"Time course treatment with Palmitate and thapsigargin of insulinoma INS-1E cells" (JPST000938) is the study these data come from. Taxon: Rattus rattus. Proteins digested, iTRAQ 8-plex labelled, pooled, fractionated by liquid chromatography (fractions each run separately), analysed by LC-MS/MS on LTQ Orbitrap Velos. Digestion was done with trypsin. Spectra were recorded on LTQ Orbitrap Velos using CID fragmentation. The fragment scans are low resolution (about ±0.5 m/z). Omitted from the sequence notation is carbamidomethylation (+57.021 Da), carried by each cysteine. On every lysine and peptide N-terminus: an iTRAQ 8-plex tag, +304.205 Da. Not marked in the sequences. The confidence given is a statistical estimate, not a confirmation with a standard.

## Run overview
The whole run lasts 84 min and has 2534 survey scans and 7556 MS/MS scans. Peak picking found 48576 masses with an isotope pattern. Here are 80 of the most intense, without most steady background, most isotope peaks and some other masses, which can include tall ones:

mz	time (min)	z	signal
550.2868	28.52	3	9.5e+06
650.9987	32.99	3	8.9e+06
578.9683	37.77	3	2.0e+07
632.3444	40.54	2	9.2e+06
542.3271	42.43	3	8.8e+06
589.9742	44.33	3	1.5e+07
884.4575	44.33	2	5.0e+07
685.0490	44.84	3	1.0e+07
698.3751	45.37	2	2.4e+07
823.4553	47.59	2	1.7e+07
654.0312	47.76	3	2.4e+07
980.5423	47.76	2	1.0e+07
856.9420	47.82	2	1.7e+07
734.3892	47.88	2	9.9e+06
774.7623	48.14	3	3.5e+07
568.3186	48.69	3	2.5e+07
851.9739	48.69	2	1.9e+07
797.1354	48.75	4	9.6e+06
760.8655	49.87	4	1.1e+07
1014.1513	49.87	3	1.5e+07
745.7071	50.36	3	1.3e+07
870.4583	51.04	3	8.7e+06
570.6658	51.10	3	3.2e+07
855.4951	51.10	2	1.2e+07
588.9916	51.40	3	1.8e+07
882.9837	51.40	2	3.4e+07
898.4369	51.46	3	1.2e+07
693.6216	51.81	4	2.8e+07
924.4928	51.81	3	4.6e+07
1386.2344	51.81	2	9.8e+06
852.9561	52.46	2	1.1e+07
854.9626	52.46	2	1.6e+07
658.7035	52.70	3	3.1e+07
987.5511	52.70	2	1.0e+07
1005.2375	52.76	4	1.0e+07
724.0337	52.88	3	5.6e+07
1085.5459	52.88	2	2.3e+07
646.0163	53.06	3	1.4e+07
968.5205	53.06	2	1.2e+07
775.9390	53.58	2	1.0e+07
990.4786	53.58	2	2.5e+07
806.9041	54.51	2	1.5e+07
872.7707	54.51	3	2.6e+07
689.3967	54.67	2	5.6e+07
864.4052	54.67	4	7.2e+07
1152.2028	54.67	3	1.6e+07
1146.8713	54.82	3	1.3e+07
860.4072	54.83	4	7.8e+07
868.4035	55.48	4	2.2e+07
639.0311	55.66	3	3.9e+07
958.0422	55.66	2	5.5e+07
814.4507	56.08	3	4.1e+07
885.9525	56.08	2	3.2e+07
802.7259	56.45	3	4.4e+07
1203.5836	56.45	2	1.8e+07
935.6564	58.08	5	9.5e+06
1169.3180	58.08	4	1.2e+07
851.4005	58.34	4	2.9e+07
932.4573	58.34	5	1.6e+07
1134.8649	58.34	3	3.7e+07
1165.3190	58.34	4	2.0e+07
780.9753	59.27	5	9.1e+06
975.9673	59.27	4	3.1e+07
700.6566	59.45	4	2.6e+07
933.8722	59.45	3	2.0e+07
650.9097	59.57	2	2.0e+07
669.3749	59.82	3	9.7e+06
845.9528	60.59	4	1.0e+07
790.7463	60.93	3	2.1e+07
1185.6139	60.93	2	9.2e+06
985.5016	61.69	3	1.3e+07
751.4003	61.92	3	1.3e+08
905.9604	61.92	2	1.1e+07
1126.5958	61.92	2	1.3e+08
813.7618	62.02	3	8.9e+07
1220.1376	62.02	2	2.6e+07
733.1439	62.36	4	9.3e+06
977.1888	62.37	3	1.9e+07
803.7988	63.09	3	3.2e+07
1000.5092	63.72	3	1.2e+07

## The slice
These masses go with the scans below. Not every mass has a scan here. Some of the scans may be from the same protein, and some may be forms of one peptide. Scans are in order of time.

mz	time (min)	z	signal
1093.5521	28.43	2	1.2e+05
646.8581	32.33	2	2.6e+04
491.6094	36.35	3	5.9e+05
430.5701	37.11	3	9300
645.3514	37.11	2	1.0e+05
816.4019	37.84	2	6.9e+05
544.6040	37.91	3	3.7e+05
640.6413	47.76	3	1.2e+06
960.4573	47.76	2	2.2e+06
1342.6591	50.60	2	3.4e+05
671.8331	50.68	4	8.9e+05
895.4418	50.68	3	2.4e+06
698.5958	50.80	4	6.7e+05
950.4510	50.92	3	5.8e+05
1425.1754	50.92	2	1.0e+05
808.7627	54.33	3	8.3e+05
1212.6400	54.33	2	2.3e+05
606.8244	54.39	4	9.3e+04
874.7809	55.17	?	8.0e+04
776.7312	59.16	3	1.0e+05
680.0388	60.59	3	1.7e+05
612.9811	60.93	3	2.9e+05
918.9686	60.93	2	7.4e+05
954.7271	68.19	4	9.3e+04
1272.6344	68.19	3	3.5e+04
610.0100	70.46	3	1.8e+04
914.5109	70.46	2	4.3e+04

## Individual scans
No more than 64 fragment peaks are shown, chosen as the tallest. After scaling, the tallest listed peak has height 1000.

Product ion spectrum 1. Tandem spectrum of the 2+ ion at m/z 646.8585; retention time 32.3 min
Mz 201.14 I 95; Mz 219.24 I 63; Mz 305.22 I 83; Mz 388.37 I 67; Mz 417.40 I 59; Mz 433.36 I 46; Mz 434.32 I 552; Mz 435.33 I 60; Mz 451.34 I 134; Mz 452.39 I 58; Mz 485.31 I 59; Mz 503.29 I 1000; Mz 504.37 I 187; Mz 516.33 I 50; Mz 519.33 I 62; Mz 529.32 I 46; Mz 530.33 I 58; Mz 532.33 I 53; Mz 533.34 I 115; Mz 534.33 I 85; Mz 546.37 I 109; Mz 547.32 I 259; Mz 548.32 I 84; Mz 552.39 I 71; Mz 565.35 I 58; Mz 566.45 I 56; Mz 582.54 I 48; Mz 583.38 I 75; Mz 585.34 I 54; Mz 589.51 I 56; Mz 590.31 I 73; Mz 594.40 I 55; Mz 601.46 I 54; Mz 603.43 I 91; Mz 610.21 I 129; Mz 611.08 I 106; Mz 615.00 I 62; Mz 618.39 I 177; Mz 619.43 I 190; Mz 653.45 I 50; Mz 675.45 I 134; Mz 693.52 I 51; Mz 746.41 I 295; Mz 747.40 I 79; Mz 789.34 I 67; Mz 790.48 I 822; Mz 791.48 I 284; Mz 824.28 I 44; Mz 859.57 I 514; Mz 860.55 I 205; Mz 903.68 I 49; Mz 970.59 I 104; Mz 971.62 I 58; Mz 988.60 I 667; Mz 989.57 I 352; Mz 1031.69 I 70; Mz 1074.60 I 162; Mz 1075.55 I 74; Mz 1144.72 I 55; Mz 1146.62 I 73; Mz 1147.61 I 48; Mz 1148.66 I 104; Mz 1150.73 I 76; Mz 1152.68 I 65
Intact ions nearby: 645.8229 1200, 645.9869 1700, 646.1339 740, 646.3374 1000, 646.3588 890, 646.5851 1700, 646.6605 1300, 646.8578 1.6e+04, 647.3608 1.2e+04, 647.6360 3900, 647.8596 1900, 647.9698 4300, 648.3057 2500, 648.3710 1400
Proposed peptide: EIQDLQSR (confidence 90%); ELQDIQSR (confidence 10%)
Protein: Serine/threonine-protein kinase WNK1 (Wnk1, Q9JIH7, Rattus norvegicus)
Peaks accounted for (top candidate): 434.32 b1, 435.33 b1 isotope, 485.31 y4-H2O, 503.29 y4, 504.37 y4 isotope, 519.33 a2, 529.32 b2-H2O, 547.32 b2, 548.32 b2 isotope, 618.39 y5, 675.45 b3, 746.41 y6, 747.40 y6 isotope, 790.48 b4, 791.48 b4 isotope, 859.57 y7, 860.55 y7 isotope, 903.68 b5, 1031.69 b6

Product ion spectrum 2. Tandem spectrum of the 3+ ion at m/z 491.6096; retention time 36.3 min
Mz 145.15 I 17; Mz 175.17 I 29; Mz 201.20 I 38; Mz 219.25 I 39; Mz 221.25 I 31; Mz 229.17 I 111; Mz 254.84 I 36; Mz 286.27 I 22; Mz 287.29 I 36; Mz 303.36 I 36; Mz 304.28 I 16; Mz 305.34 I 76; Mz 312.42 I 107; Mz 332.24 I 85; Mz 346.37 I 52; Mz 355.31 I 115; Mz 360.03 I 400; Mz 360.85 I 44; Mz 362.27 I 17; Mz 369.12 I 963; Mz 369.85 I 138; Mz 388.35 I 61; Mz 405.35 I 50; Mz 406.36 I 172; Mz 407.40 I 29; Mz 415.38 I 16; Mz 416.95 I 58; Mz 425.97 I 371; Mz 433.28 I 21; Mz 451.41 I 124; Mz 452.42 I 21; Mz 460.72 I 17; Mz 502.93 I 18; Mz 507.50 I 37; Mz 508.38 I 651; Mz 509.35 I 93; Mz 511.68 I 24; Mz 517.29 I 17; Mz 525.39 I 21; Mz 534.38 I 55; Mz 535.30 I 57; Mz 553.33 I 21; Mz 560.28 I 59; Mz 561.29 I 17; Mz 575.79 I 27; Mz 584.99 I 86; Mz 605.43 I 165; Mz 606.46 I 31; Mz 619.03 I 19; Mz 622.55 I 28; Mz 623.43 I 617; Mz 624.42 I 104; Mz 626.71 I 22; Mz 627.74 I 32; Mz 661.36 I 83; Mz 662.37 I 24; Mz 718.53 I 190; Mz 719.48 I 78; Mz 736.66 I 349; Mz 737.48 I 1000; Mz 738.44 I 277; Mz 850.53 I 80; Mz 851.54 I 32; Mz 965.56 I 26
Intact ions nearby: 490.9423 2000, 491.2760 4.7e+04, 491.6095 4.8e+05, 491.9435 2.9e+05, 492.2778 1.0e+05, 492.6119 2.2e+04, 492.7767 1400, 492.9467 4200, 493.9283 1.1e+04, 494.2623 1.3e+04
Proposed peptide: M(ox)TISPDGK (confidence 65%)
Protein: CEA cell adhesion molecule 18 (Ceacam18, D3ZXU3, Rattus norvegicus), if the peptide is right
Peaks accounted for: 254.84 y2++, 312.42 y3++, 425.97 b5++, 451.41 y1, 508.38 y2, 509.35 y2 isotope, 525.39 a2, 535.30 b2-H2O, 553.33 b2, 605.43 y3-H2O, 623.43 y3, 624.42 y3 isotope, 850.53 b5, 851.54 b5 isotope, 965.56 b6

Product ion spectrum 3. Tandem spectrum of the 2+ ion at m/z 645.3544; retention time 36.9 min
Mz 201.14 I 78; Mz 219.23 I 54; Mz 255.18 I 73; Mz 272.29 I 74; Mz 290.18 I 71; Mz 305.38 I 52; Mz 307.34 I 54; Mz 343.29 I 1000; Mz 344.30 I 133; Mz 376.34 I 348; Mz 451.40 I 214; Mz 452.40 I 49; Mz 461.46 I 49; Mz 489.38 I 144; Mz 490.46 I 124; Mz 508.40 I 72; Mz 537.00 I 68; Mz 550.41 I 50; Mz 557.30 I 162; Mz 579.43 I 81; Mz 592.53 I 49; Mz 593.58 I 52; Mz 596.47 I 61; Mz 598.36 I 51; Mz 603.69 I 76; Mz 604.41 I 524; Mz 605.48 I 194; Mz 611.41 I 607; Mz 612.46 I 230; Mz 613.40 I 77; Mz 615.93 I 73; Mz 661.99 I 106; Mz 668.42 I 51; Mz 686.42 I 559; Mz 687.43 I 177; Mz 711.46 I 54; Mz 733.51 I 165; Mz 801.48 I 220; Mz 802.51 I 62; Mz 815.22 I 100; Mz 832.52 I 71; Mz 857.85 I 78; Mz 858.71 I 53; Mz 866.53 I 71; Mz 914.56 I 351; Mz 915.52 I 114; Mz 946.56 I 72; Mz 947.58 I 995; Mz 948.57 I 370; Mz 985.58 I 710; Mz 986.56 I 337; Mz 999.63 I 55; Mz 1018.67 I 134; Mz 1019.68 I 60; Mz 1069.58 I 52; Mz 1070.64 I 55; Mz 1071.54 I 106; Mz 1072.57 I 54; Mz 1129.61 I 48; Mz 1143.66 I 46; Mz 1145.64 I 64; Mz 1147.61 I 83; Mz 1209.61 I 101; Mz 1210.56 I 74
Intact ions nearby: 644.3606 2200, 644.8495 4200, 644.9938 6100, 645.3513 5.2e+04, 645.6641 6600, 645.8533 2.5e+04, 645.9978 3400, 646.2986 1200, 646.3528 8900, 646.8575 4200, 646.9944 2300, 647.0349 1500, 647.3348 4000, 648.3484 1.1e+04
Proposed peptide: ALDEVDAPR (confidence 99%)
Protein: Protocadherin alpha 3 (Pcdha13, I6LBW4, Rattus norvegicus)
Peaks accounted for: 255.18 y2-NH3, 272.29 y2, 343.29 y3, 376.34 b1, 461.46 a2, 489.38 b2, 557.30 y5, 604.41 b3, 605.48 b3 isotope, 668.42 y6-H2O, 686.42 y6, 687.43 y6 isotope, 733.51 b4, 801.48 y7, 802.51 y7 isotope, 832.52 b5, 914.56 y8, 915.52 y8 isotope, 947.58 b6, 948.57 b6 isotope, 1018.67 b7, 1019.68 b7 isotope

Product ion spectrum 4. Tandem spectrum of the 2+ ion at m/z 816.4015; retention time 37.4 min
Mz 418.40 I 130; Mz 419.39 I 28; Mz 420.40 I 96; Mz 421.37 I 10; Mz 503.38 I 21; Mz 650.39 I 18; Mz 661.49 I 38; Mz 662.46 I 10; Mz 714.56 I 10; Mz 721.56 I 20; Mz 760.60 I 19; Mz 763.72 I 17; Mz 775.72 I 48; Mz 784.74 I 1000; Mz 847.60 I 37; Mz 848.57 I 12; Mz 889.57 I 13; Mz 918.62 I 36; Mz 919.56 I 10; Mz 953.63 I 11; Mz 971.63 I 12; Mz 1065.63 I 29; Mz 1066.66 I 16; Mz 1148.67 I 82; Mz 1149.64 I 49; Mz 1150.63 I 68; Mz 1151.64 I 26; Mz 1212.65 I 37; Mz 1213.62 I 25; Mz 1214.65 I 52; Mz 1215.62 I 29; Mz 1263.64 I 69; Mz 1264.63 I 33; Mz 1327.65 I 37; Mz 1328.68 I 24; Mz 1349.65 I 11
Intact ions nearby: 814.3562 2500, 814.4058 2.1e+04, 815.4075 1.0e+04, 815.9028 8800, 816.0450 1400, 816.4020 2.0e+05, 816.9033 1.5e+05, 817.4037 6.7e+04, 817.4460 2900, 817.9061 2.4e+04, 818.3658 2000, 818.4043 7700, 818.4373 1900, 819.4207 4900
Proposed peptide: DM(ox)FASVGADGSVR (confidence 99%)
Protein: DDB1- and CUL4-associated factor 7 (Dcaf7, A6HJZ8, Rattus norvegicus)
Peaks accounted for: 418.40 y4, 419.39 y4 isotope, 420.40 b1, 421.37 b1 isotope, 661.49 y7, 662.46 y7 isotope, 847.60 y9, 848.57 y9 isotope, 918.62 y10, 919.56 y10 isotope, 953.63 b6-H2O, 971.63 b6, 1065.63 y11, 1066.66 y11 isotope, 1212.65 y12, 1213.62 y12 isotope, 1214.65 b9, 1215.62 b9 isotope

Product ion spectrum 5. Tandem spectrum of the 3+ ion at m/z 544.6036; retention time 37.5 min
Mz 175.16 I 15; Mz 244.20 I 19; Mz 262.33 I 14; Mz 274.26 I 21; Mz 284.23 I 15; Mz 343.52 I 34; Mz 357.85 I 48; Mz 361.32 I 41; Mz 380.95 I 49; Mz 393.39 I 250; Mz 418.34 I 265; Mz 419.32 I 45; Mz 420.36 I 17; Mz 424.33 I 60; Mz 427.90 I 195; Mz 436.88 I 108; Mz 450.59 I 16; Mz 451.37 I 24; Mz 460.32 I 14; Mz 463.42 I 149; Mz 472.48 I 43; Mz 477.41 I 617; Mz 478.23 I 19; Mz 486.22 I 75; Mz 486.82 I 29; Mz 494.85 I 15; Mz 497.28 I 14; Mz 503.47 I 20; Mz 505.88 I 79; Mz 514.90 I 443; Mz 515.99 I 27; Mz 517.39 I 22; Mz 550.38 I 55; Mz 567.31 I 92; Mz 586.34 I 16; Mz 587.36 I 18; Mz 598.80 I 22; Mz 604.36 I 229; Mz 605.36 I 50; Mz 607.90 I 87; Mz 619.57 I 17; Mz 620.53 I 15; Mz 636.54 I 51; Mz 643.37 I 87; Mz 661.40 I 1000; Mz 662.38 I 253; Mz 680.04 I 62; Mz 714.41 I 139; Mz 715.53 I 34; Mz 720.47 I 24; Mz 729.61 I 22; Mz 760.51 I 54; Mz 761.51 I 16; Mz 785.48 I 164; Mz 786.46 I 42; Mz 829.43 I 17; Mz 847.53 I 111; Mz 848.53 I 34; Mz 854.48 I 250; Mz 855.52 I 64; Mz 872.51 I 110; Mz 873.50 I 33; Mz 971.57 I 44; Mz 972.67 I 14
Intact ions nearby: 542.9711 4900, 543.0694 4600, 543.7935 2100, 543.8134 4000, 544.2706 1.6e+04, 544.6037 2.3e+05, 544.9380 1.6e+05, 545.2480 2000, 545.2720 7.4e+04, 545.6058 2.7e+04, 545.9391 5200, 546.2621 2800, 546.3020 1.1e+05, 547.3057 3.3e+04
The same neutral mass as scan 4, at another charge and at about the same time. Shared peaks include scan 4's b6, y4, y7 and y9.
Proposed peptide: DM(ox)FASVGADGSVR (confidence 99%)
Protein: DDB1- and CUL4-associated factor 7 (Dcaf7, A6HJZ8, Rattus norvegicus)
Peaks accounted for: 274.26 y2, 361.32 y3, 380.95 y8++, 393.39 b4++, 418.34 y4, 419.32 y4 isotope, 424.33 y9++, 436.88 b5++, 477.41 b6-H2O++, 505.88 b7-H2O++, 514.90 b7++, 567.31 b2, 604.36 y6, 605.36 y6 isotope, 607.90 b9++, 636.54 b10++, 643.37 y7-H2O, 661.40 y7, 662.38 y7 isotope, 680.04 b11++, 714.41 b3, 715.53 b3 isotope, 720.47 b12-H2O++, 729.61 b12++, 760.51 y8, 761.51 y8 isotope, 785.48 b4, 786.46 b4 isotope, 847.53 y9, 848.53 y9 isotope, 854.48 b5-H2O, 855.52 b5-H2O isotope, 872.51 b5, 873.50 b5 isotope, 971.57 b6, 972.67 b6 isotope

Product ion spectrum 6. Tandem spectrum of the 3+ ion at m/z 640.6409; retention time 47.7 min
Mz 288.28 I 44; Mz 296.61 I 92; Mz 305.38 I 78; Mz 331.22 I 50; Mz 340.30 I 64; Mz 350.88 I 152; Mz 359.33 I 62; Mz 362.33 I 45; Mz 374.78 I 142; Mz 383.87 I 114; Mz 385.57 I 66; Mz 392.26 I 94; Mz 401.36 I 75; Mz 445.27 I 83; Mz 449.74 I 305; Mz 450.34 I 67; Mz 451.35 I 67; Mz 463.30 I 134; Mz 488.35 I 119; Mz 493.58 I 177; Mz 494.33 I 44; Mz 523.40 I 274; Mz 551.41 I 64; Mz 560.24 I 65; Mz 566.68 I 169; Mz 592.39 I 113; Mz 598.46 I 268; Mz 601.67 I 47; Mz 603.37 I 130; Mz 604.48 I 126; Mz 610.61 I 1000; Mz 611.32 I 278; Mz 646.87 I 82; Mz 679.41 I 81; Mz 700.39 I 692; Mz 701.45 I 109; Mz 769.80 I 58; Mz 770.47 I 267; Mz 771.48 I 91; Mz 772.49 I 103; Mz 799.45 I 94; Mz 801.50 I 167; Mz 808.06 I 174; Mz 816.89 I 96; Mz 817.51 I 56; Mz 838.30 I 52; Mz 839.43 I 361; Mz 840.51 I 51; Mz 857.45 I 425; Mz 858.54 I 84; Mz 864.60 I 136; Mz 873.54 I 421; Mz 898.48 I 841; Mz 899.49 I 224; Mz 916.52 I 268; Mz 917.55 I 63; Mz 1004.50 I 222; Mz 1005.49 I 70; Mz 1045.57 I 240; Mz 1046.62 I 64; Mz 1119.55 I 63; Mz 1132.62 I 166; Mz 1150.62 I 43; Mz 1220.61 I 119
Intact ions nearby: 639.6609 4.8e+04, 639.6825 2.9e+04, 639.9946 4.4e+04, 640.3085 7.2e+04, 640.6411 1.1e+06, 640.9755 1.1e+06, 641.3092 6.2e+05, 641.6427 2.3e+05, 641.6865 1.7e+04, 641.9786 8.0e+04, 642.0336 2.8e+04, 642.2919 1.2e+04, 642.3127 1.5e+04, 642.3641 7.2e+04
Proposed peptide: GTFCSFDTPDEAIR (confidence 99%)
Protein: 4-aminobutyrate aminotransferase, mitochondrial (Abat, P50554, Rattus norvegicus)
Peaks accounted for: 288.28 y2, 350.88 y6++, 359.33 y3, 362.33 b1, 392.26 y7-H2O++, 401.36 y7++, 445.27 b2-H2O, 449.74 y8-H2O++, 463.30 b2, 488.35 y4, 523.40 y9-H2O++, 551.41 b7-H2O++, 560.24 b7++, 592.39 b3-H2O, 603.37 y5, 610.61 b8++, 646.87 y11-H2O++, 700.39 y6, 701.45 y6 isotope, 770.47 b4, 771.48 b4 isotope, 772.49 b11-H2O++, 801.50 y7, 808.06 b12-H2O++, 816.89 b12++, 839.43 b5-H2O, 840.51 b5-H2O isotope, 857.45 b5, 858.54 b5 isotope, 864.60 b13-H2O++, 873.54 b13++, 916.52 y8, 917.55 y8 isotope, 1004.50 b6, 1005.49 b6 isotope, 1045.57 y9-H2O, 1046.62 y9-H2O isotope, 1119.55 b7, 1132.62 y10-H2O, 1150.62 y10, 1220.61 b8

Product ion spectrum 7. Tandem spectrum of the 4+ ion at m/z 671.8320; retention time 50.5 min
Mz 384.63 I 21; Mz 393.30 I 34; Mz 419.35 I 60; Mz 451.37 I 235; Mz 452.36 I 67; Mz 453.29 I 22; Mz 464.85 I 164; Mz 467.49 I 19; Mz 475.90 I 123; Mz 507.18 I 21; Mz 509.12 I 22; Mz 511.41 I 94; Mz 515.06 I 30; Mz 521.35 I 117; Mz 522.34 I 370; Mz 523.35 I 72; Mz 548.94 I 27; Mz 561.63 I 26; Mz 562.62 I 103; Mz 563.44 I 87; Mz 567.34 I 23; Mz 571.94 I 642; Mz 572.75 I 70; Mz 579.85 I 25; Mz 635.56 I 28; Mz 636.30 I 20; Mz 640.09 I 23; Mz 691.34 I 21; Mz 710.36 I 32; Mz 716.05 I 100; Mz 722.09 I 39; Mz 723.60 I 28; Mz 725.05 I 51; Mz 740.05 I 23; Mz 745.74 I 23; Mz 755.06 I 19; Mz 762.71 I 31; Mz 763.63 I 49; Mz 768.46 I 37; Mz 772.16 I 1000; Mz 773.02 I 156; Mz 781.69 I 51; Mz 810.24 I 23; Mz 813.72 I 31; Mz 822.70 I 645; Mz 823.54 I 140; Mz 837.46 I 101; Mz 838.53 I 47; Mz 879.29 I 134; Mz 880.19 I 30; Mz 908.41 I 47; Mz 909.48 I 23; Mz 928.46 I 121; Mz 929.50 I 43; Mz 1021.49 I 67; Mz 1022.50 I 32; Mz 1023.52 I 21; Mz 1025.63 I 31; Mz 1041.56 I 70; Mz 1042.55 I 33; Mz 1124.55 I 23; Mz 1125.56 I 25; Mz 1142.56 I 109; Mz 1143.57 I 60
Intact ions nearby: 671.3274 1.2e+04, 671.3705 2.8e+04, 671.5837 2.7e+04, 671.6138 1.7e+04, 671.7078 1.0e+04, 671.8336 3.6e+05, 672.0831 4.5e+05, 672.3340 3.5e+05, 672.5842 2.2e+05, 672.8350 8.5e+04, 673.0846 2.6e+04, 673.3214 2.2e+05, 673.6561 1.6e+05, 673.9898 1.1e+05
Proposed peptide: FDSNCITPGTEFM(ox)DNLAK (confidence 99%)
Protein: 5'-3' exoribonuclease (Xrn2, A6K799, Rattus norvegicus)
Peaks accounted for: 451.37 y1, 464.85 b5++, 521.35 b6++, 522.34 y2, 523.35 y2 isotope, 567.34 b2, 571.94 b7++, 635.56 y3, 723.60 y10++, 768.46 b4, 772.16 y11++, 822.70 y12++, 837.46 b12++, 879.29 y13++, 928.46 b5, 929.50 b5 isotope, 1041.56 b6, 1042.55 b6 isotope, 1124.55 b7-H2O, 1125.56 b7-NH3, 1142.56 b7, 1143.57 b7 isotope

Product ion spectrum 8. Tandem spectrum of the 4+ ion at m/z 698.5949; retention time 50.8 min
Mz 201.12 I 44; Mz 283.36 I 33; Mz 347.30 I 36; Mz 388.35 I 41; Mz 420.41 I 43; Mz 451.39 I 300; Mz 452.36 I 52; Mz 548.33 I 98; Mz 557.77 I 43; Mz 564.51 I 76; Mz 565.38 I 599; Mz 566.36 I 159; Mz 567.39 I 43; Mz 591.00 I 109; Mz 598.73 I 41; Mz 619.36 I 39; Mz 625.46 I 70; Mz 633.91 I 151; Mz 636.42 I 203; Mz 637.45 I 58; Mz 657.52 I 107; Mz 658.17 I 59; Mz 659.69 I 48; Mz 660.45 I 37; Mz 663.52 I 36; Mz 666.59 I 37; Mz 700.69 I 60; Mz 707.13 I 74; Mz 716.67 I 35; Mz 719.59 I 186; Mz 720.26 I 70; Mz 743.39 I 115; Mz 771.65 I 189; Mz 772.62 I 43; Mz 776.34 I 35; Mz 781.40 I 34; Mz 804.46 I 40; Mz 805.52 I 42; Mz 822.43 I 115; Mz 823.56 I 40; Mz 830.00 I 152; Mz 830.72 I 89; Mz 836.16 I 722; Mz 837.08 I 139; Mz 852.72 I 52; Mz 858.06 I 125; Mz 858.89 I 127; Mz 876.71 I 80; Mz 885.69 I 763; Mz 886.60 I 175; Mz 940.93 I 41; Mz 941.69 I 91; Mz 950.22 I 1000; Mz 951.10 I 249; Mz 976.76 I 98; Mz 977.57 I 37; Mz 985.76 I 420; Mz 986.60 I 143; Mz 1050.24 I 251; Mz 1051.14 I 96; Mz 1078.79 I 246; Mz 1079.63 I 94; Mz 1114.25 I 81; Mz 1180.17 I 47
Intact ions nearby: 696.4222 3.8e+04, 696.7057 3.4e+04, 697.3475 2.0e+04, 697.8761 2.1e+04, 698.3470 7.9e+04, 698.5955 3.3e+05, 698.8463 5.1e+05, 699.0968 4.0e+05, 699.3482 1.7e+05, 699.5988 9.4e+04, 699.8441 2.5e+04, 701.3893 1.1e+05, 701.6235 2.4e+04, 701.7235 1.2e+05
Proposed peptide: none found

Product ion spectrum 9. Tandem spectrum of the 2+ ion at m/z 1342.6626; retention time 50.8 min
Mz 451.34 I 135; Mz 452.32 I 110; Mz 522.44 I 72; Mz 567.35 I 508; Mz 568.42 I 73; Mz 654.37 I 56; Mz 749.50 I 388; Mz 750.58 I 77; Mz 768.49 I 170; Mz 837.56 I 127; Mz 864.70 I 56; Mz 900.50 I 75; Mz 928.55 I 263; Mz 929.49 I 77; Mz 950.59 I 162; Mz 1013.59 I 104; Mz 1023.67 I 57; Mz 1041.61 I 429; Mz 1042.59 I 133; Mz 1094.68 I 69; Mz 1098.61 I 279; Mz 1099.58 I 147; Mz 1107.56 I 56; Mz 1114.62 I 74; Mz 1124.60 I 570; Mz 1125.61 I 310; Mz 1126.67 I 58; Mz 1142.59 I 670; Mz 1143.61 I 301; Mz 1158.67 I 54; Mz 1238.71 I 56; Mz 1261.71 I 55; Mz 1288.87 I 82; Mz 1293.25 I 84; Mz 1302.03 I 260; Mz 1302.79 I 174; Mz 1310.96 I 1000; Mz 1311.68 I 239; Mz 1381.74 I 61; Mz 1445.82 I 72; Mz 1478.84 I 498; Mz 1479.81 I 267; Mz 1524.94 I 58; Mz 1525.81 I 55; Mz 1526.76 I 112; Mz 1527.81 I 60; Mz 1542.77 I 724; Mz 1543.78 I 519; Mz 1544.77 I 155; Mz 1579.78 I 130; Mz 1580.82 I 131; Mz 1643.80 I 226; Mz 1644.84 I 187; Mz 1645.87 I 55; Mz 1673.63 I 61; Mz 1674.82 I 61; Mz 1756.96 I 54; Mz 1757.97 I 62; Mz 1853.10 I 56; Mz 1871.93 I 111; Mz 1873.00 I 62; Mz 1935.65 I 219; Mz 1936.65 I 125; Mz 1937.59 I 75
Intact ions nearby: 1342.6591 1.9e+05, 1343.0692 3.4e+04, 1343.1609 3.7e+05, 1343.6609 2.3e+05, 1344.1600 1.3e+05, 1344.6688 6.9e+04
The same neutral mass as scan 7, in a different charge state and at about the same time. Recurring here: scan 7's b2, b4, b5, b6, b7, y1 and y2.
Proposed peptide: FDSNCITPGTEFM(ox)DNLAK (confidence 99%)
Protein: 5'-3' exoribonuclease (Xrn2, A6K799, Rattus norvegicus)
Peaks accounted for: 451.34 y1, 452.32 b1, 522.44 y2, 567.35 b2, 568.42 b2 isotope, 654.37 b3, 749.50 y4, 750.58 y4 isotope, 768.49 b4, 864.70 y5, 900.50 a5, 928.55 b5, 929.49 b5 isotope, 1013.59 a6, 1041.61 b6, 1042.59 b6 isotope, 1114.62 a7, 1124.60 b7-H2O, 1125.61 b7-H2O isotope, 1142.59 b7, 1143.61 b7 isotope, 1158.67 y7, 1445.82 y10, 1524.94 y11-H2O, 1526.76 b11, 1527.81 b11 isotope, 1542.77 y11, 1543.78 y11 isotope, 1643.80 y12, 1644.84 y12 isotope, 1756.96 y13, 1757.97 y13 isotope

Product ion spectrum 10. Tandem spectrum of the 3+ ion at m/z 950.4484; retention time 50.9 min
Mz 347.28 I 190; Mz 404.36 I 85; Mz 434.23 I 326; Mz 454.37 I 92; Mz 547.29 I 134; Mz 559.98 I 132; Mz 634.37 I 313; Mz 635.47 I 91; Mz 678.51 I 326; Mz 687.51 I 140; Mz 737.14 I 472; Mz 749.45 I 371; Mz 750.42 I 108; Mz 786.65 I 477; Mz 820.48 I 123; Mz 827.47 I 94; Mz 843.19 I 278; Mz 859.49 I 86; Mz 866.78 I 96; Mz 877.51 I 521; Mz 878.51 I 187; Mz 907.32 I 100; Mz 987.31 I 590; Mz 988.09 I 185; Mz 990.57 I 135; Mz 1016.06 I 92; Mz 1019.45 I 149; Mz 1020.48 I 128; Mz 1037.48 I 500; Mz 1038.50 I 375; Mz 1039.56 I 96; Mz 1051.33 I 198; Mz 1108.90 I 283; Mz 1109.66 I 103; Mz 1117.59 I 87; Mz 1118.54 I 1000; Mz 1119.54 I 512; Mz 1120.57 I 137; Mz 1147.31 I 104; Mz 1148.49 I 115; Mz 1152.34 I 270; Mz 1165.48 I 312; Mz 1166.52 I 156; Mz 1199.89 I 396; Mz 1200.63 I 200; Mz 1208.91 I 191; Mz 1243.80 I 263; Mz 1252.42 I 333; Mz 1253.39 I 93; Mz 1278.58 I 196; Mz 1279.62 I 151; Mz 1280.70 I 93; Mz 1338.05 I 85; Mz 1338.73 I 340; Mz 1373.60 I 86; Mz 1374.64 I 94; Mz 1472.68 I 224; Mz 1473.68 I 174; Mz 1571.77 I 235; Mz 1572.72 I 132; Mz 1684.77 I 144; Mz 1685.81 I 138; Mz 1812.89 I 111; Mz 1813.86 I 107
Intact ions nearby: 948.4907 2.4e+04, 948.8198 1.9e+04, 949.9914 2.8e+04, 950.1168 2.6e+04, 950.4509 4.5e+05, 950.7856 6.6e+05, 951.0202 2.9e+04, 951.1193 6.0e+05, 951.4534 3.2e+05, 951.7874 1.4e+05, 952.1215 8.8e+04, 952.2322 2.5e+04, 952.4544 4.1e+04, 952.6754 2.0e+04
Proposed peptide: VM(ox)EM(ox)YQPSAVVLQCGADSLSGDR (confidence 99%)
Protein: histone deacetylase (Hdac2, B1WBY8, Rattus norvegicus)
Peaks accounted for: 347.28 y3, 404.36 b1, 434.23 y4, 547.29 y5, 559.98 b6++, 634.37 y6, 635.47 y6 isotope, 687.51 b9++, 749.45 y7, 750.42 y7 isotope, 786.65 b11++, 820.48 y8, 827.47 b4, 843.19 b12++, 859.49 y9-H2O, 866.78 y17++, 877.51 y9, 878.51 y9 isotope, 907.32 b13++, 987.31 b14++, 990.57 b5, 1019.45 y10-H2O, 1037.48 y10, 1038.50 y10 isotope, 1051.33 b16++, 1108.90 b17++, 1118.54 b6, 1119.54 b6 isotope, 1148.49 y11-NH3, 1152.34 b18++, 1165.48 y11, 1166.52 y11 isotope, 1199.89 b19-H2O++, 1208.91 b19++, 1252.42 b20++, 1278.58 y12, 1279.62 y12 isotope, 1338.05 b22++, 1373.60 b9, 1472.68 b10, 1473.68 b10 isotope, 1571.77 b11, 1572.72 b11 isotope, 1684.77 b12, 1685.81 b12 isotope, 1812.89 b13, 1813.86 b13 isotope

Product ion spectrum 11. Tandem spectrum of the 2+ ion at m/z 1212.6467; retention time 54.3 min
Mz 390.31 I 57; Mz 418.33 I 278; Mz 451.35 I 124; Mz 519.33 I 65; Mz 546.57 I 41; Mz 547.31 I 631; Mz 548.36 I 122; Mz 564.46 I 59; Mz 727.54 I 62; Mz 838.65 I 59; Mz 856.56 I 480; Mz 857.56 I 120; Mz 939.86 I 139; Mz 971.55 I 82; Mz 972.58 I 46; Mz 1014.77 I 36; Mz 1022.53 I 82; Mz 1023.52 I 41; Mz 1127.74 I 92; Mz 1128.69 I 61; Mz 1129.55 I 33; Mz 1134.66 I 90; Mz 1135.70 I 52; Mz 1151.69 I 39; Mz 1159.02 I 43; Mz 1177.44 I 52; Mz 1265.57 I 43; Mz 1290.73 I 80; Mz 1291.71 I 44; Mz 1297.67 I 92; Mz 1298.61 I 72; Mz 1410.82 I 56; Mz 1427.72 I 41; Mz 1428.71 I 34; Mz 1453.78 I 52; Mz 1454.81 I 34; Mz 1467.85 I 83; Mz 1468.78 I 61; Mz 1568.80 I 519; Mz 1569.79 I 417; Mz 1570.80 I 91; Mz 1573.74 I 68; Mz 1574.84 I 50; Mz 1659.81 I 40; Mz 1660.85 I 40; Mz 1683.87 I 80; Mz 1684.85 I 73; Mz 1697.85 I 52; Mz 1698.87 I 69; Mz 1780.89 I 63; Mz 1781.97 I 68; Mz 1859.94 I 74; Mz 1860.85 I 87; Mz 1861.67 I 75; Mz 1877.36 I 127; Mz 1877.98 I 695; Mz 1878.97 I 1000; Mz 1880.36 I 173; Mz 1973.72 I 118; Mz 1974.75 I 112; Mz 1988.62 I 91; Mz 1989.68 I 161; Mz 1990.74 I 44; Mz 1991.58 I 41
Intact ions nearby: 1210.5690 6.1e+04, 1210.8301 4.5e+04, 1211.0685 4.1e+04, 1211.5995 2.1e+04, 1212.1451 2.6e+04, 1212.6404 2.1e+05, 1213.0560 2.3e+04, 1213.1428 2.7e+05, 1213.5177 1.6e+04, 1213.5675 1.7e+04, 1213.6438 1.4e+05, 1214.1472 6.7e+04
Proposed peptide: IEPPDTGLYYDEYLK (confidence 99%)
Protein: Nucleobindin-2 (Nucb2, Q9JI85, Rattus norvegicus)
Peaks accounted for: 390.31 a1, 418.33 b1, 451.35 y1, 519.33 a2, 547.31 b2, 548.36 b2 isotope, 564.46 y2, 727.54 y3, 856.56 y4, 857.56 y4 isotope, 939.86 y13++, 971.55 y5, 972.58 y5 isotope, 1127.74 b8, 1128.69 b8 isotope, 1134.66 y6, 1135.70 y6 isotope, 1290.73 b9, 1291.71 b9 isotope, 1297.67 y7, 1298.61 y7 isotope, 1410.82 y8, 1453.78 b10, 1454.81 b10 isotope, 1467.85 y9, 1468.78 y9 isotope, 1568.80 y10, 1569.79 y10 isotope, 1683.87 y11, 1684.85 y11 isotope, 1697.85 b12, 1780.89 y12, 1781.97 y12 isotope, 1859.94 y13-H2O, 1877.98 y13, 1878.97 y13 isotope

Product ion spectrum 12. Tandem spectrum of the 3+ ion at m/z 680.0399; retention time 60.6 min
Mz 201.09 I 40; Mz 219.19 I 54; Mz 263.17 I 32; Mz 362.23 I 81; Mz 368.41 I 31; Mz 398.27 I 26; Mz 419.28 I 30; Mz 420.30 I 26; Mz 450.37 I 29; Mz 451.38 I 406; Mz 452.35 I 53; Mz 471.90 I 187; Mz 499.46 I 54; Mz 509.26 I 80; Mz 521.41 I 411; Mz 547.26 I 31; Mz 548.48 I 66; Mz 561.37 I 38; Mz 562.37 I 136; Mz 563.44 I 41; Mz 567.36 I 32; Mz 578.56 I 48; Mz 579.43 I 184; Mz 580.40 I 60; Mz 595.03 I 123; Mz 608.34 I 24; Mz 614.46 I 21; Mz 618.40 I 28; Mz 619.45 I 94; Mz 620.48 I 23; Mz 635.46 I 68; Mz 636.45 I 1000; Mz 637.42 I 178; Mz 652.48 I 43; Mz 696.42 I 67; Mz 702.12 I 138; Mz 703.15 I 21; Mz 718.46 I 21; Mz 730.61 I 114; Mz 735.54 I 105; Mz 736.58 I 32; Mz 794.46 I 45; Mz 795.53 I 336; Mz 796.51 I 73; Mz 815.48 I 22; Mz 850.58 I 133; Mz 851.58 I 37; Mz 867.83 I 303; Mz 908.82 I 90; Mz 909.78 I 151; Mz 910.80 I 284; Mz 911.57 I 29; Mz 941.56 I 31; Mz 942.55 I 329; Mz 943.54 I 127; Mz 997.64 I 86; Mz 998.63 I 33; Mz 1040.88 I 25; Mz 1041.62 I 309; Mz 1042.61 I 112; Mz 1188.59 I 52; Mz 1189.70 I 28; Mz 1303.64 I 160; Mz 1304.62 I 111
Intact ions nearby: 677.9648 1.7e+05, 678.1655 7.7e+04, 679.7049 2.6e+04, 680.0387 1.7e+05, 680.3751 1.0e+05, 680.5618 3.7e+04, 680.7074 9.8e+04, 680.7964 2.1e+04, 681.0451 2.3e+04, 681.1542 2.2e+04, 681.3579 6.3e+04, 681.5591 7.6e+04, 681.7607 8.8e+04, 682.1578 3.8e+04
Proposed peptide: DFEVFVFDVGQK (confidence 99%)
Protein: Di-N-acetylchitobiase (Ctbs, Q01460, Rattus norvegicus)
Peaks accounted for: 368.41 y4++, 420.30 b1, 451.38 y1, 452.35 y1 isotope, 471.90 b5++, 499.46 y6++, 521.41 b6++, 561.37 y2-H2O, 562.37 y2-NH3, 563.44 y2-NH3 isotope, 567.36 b2, 579.43 y2, 580.40 y2 isotope, 595.03 b7++, 618.40 y3-H2O, 619.45 y3-NH3, 620.48 y3-NH3 isotope, 636.45 y3, 637.42 y3 isotope, 652.48 b8++, 696.42 b3, 702.12 b9++, 718.46 y4-NH3, 730.61 b10++, 735.54 y4, 794.46 b11++, 795.53 b4, 796.51 b4 isotope, 850.58 y5, 851.58 y5 isotope, 942.55 b5, 943.54 b5 isotope, 997.64 y6, 998.63 y6 isotope, 1041.62 b6, 1042.61 b6 isotope, 1188.59 b7, 1189.70 b7 isotope, 1303.64 b8, 1304.62 b8 isotope

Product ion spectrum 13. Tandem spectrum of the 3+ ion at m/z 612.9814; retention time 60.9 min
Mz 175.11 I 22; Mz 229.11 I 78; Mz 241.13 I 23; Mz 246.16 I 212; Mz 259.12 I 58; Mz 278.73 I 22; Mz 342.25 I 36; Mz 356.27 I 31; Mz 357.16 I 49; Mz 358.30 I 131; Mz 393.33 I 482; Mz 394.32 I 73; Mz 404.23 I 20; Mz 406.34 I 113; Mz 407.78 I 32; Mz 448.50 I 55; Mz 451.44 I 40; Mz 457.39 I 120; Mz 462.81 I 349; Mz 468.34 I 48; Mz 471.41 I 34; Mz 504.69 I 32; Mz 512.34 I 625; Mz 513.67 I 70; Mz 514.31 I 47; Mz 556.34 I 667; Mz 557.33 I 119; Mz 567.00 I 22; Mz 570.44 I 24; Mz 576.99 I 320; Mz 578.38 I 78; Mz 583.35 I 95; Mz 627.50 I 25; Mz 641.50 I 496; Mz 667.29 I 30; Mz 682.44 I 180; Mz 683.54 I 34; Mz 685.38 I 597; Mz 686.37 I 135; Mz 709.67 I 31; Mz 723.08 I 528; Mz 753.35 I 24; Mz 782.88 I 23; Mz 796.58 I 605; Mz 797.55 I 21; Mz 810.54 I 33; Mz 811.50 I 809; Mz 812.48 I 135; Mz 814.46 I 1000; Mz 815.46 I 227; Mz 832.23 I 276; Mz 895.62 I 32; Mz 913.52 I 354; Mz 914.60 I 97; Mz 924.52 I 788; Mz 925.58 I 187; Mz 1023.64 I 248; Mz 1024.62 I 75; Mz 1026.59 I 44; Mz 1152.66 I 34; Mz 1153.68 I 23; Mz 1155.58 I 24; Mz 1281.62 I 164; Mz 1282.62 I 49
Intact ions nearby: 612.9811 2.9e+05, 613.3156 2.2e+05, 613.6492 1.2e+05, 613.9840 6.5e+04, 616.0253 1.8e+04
Proposed peptide: YDVEIVEEYFAR (confidence 99%)
Protein: E3 ubiquitin-protein ligase UBR4 (Ubr4, Q2TL32, Rattus norvegicus)
Peaks accounted for: 175.11 y1, 229.11 y2-NH3, 246.16 y2, 278.73 y4++, 393.33 y3, 394.32 y3 isotope, 406.34 b4++, 407.78 y6++, 457.39 y7++, 462.81 b5++, 468.34 b1, 512.34 b6++, 556.34 y4, 557.33 y4 isotope, 576.99 b7++, 578.38 y9++, 583.35 b2, 641.50 b8++, 667.29 y5-H2O, 682.44 b3, 683.54 b3 isotope, 685.38 y5, 686.37 y5 isotope, 723.08 b9++, 796.58 b10++, 811.50 b4, 812.48 b4 isotope, 814.46 y6, 815.46 y6 isotope, 832.23 b11++, 913.52 y7, 914.60 y7 isotope, 924.52 b5, 925.58 b5 isotope, 1023.64 b6, 1024.62 b6 isotope, 1026.59 y8, 1152.66 b7, 1153.68 b7 isotope, 1155.58 y9, 1281.62 b8, 1282.62 b8 isotope

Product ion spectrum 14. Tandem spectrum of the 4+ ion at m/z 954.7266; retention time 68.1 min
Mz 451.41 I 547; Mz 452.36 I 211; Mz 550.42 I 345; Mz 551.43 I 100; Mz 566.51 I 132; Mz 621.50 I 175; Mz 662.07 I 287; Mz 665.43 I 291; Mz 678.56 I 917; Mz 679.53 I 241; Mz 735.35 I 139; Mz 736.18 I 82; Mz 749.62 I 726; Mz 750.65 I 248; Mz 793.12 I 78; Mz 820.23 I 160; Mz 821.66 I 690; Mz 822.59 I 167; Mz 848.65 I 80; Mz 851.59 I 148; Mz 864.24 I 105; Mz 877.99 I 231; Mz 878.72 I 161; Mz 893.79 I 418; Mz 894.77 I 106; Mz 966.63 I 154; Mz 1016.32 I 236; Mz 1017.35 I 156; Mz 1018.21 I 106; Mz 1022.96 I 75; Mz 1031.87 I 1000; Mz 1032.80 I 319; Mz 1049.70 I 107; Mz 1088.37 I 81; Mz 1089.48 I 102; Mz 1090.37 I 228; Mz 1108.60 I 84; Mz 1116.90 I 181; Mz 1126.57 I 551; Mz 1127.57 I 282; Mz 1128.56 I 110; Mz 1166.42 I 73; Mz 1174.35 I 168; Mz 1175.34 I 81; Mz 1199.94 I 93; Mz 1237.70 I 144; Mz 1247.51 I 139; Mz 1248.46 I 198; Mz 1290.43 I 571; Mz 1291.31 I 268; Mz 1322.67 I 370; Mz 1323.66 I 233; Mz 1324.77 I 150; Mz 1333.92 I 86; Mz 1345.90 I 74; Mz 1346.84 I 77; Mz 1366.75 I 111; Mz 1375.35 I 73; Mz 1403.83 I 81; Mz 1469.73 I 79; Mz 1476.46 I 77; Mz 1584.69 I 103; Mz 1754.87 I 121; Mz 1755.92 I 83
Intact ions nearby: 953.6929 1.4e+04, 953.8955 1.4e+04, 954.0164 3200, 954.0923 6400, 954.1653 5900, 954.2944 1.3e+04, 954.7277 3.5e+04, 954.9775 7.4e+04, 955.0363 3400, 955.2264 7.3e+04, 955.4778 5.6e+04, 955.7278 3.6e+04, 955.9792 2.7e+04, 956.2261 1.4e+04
Proposed peptide: FNVGEDCPVFDGLFEFCQLSTGGSVAGAVK (confidence 99%)
Protein: histone deacetylase (Hdac2, B1WBY8, Rattus norvegicus)
Peaks accounted for: 451.41 y1, 550.42 y2, 551.43 y2 isotope, 566.51 b2, 621.50 y3, 662.07 b9++, 665.43 b3, 678.56 y4, 679.53 y4 isotope, 749.62 y5, 750.65 y5 isotope, 793.12 b11++, 820.23 y14++, 821.66 b12++, 848.65 y6, 851.59 b5, 877.99 b13++, 893.79 y15++, 966.63 b6, 1016.32 b15++, 1031.87 y17++, 1049.70 y9, 1088.37 y18++, 1089.48 b16++, 1108.60 b7-H2O, 1116.90 y19++, 1126.57 b7, 1127.57 b7 isotope, 1174.35 y20++, 1237.70 y11, 1247.51 y21++, 1290.43 b19++, 1322.67 b9, 1323.66 b9 isotope, 1333.92 b20++ or y12-NH3, 1345.90 y23++, 1375.35 b21-H2O++, 1403.83 b22-H2O++, 1469.73 b10, 1584.69 b11, 1754.87 b13, 1755.92 b13 isotope

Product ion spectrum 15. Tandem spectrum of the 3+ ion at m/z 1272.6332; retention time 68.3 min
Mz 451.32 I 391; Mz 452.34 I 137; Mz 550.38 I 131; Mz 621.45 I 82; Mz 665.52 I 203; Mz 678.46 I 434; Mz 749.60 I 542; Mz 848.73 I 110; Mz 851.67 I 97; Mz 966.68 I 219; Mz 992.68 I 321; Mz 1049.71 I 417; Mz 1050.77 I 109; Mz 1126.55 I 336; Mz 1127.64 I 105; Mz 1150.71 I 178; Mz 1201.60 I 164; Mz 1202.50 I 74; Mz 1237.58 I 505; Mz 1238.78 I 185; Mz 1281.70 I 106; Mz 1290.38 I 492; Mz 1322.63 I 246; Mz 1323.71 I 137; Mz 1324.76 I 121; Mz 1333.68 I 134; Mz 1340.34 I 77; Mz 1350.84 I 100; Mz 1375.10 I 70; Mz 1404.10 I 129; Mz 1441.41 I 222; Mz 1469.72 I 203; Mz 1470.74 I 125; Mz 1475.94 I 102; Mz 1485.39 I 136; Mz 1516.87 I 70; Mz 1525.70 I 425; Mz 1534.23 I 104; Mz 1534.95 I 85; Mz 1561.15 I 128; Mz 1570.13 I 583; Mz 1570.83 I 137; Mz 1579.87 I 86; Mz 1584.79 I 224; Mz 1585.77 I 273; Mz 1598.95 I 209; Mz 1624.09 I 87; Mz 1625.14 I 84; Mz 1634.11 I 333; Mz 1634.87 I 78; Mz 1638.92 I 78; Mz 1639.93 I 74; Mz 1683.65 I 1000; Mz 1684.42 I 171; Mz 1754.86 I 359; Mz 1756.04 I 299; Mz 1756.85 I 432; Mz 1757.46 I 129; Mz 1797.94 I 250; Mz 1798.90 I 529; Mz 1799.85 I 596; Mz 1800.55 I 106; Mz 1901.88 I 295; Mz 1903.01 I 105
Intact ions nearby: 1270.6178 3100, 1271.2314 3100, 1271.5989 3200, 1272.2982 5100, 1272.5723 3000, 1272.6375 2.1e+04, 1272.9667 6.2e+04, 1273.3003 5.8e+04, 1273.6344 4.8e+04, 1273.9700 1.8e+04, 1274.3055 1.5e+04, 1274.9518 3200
The same neutral mass as scan 14, in a different charge state and at about the same time. Shared peaks include scan 14's b19++, y1, y2, y3, y4, y5, y9 and y11.
Proposed peptide: FNVGEDCPVFDGLFEFCQLSTGGSVAGAVK (confidence 99%)
Protein: histone deacetylase (Hdac2, B1WBY8, Rattus norvegicus)
Peaks accounted for: 451.32 y1, 550.38 y2, 621.45 y3, 665.52 b3, 678.46 y4, 749.60 y5, 992.68 y8, 1049.71 y9, 1050.77 y9 isotope, 1126.55 b7, 1127.64 b7 isotope, 1150.71 y10, 1237.58 y11, 1290.38 b19++, 1322.63 b9, 1323.71 b9 isotope, 1333.68 b20++, 1350.84 y12, 1375.10 b21-H2O++, 1441.41 b23++, 1469.72 b10, 1470.74 b10 isotope, 1475.94 b24-H2O++, 1534.23 b25++, 1570.13 b26++, 1584.79 b11, 1585.77 b11 isotope, 1634.11 b28++, 1638.92 y14, 1639.93 y14 isotope, 1683.65 b29++, 1754.86 b13, 1756.04 b13 isotope, 1901.88 b14, 1903.01 b14 isotope

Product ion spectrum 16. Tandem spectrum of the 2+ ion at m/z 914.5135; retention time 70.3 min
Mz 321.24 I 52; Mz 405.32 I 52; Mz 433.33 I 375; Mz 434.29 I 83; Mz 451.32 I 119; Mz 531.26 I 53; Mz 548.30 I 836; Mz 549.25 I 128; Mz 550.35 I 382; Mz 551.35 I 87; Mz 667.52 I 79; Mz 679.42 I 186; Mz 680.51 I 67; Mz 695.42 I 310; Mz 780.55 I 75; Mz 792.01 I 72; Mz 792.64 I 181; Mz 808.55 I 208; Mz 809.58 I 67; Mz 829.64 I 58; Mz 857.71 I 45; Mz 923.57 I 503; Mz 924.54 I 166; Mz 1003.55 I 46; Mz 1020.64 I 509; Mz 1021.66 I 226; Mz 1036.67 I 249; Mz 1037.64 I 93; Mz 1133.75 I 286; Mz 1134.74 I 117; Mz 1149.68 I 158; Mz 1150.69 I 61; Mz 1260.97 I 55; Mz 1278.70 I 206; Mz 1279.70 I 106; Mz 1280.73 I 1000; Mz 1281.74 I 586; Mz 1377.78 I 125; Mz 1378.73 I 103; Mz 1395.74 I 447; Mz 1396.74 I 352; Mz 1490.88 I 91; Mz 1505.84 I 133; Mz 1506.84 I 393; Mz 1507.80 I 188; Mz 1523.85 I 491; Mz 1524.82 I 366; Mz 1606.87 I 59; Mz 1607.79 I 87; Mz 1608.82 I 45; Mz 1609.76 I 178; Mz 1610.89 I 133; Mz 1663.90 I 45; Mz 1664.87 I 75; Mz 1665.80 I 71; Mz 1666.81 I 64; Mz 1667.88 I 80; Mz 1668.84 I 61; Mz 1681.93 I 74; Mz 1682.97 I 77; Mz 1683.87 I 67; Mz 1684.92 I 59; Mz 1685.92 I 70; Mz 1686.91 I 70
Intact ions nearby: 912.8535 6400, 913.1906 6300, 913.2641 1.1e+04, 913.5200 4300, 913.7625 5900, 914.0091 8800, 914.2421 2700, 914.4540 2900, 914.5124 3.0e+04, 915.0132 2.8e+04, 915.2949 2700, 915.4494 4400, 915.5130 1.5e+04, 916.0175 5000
Proposed peptide: QDFIDLIEVIYR (confidence 99%)
Protein: Thioredoxin-like protein (Txnl4b, A0ABK0LW60, Rattus norvegicus)
Peaks accounted for: 321.24 y2-NH3, 405.32 a1, 433.33 b1, 451.32 y3, 531.26 b2-NH3, 548.30 b2, 549.25 b2 isotope, 550.35 y4, 551.35 y4 isotope, 667.52 a3, 679.42 y5, 680.51 y5 isotope, 695.42 b3, 780.55 a4, 792.64 y6, 808.55 b4, 809.58 b4 isotope, 923.57 b5, 924.54 b5 isotope, 1003.55 y8-NH3, 1020.64 y8, 1021.66 y8 isotope, 1036.67 b6, 1037.64 b6 isotope, 1133.75 y9, 1134.74 y9 isotope, 1149.68 b7, 1150.69 b7 isotope, 1278.70 b8, 1279.70 b8 isotope, 1280.73 y10, 1281.74 y10 isotope, 1377.78 b9, 1395.74 y11, 1396.74 y11 isotope, 1490.88 b10

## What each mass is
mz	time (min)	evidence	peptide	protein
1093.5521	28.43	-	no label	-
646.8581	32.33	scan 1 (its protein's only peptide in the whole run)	EIQDLQSR	Wnk1 (rests on one peptide)
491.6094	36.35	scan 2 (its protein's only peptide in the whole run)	M(ox)TISPDGK (uncertain)	Ceacam18, if the peptide is right (rests on one peptide)
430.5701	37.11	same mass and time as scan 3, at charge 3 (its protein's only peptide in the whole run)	ALDEVDAPR	Pcdha13 (rests on one peptide)
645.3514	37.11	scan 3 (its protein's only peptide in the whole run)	ALDEVDAPR	Pcdha13 (rests on one peptide)
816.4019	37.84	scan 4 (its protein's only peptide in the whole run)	DM(ox)FASVGADGSVR	Dcaf7 (rests on one peptide)
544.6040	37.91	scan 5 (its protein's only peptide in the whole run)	DM(ox)FASVGADGSVR	Dcaf7 (rests on one peptide)
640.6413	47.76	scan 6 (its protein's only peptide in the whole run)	GTFCSFDTPDEAIR	Abat (rests on one peptide)
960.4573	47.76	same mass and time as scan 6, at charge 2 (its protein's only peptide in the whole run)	GTFCSFDTPDEAIR	Abat (rests on one peptide)
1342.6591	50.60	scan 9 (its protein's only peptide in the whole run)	FDSNCITPGTEFM(ox)DNLAK	Xrn2 (rests on one peptide)
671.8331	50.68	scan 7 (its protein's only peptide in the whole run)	FDSNCITPGTEFM(ox)DNLAK	Xrn2 (rests on one peptide)
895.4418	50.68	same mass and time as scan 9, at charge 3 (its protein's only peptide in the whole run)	FDSNCITPGTEFM(ox)DNLAK	Xrn2 (rests on one peptide)
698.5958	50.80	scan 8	no label	-
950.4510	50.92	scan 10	VM(ox)EM(ox)YQPSAVVLQCGADSLSGDR	Hdac2
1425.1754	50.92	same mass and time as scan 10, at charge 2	VM(ox)EM(ox)YQPSAVVLQCGADSLSGDR	Hdac2
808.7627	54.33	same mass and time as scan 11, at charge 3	IEPPDTGLYYDEYLK	Nucb2
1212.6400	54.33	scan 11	IEPPDTGLYYDEYLK	Nucb2
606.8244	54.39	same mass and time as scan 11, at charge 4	IEPPDTGLYYDEYLK	Nucb2
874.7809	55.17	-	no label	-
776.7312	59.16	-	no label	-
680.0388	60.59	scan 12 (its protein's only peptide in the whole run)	DFEVFVFDVGQK	Ctbs (rests on one peptide)
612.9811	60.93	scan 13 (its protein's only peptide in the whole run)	YDVEIVEEYFAR	Ubr4 (rests on one peptide)
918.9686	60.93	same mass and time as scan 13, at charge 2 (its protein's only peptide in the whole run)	YDVEIVEEYFAR	Ubr4 (rests on one peptide)
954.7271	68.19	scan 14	FNVGEDCPVFDGLFEFCQLSTGGSVAGAVK	Hdac2
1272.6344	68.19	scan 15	FNVGEDCPVFDGLFEFCQLSTGGSVAGAVK	Hdac2
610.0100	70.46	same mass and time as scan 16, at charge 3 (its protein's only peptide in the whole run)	QDFIDLIEVIYR	Txnl4b (rests on one peptide)
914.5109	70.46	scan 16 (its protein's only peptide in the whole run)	QDFIDLIEVIYR	Txnl4b (rests on one peptide)

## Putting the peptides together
- Scans 10, 14 and 15: 2 peptides of histone deacetylase (Hdac2, B1WBY8, Rattus norvegicus). These scans cover residues 153-182 and 307-329 of its 546 residues.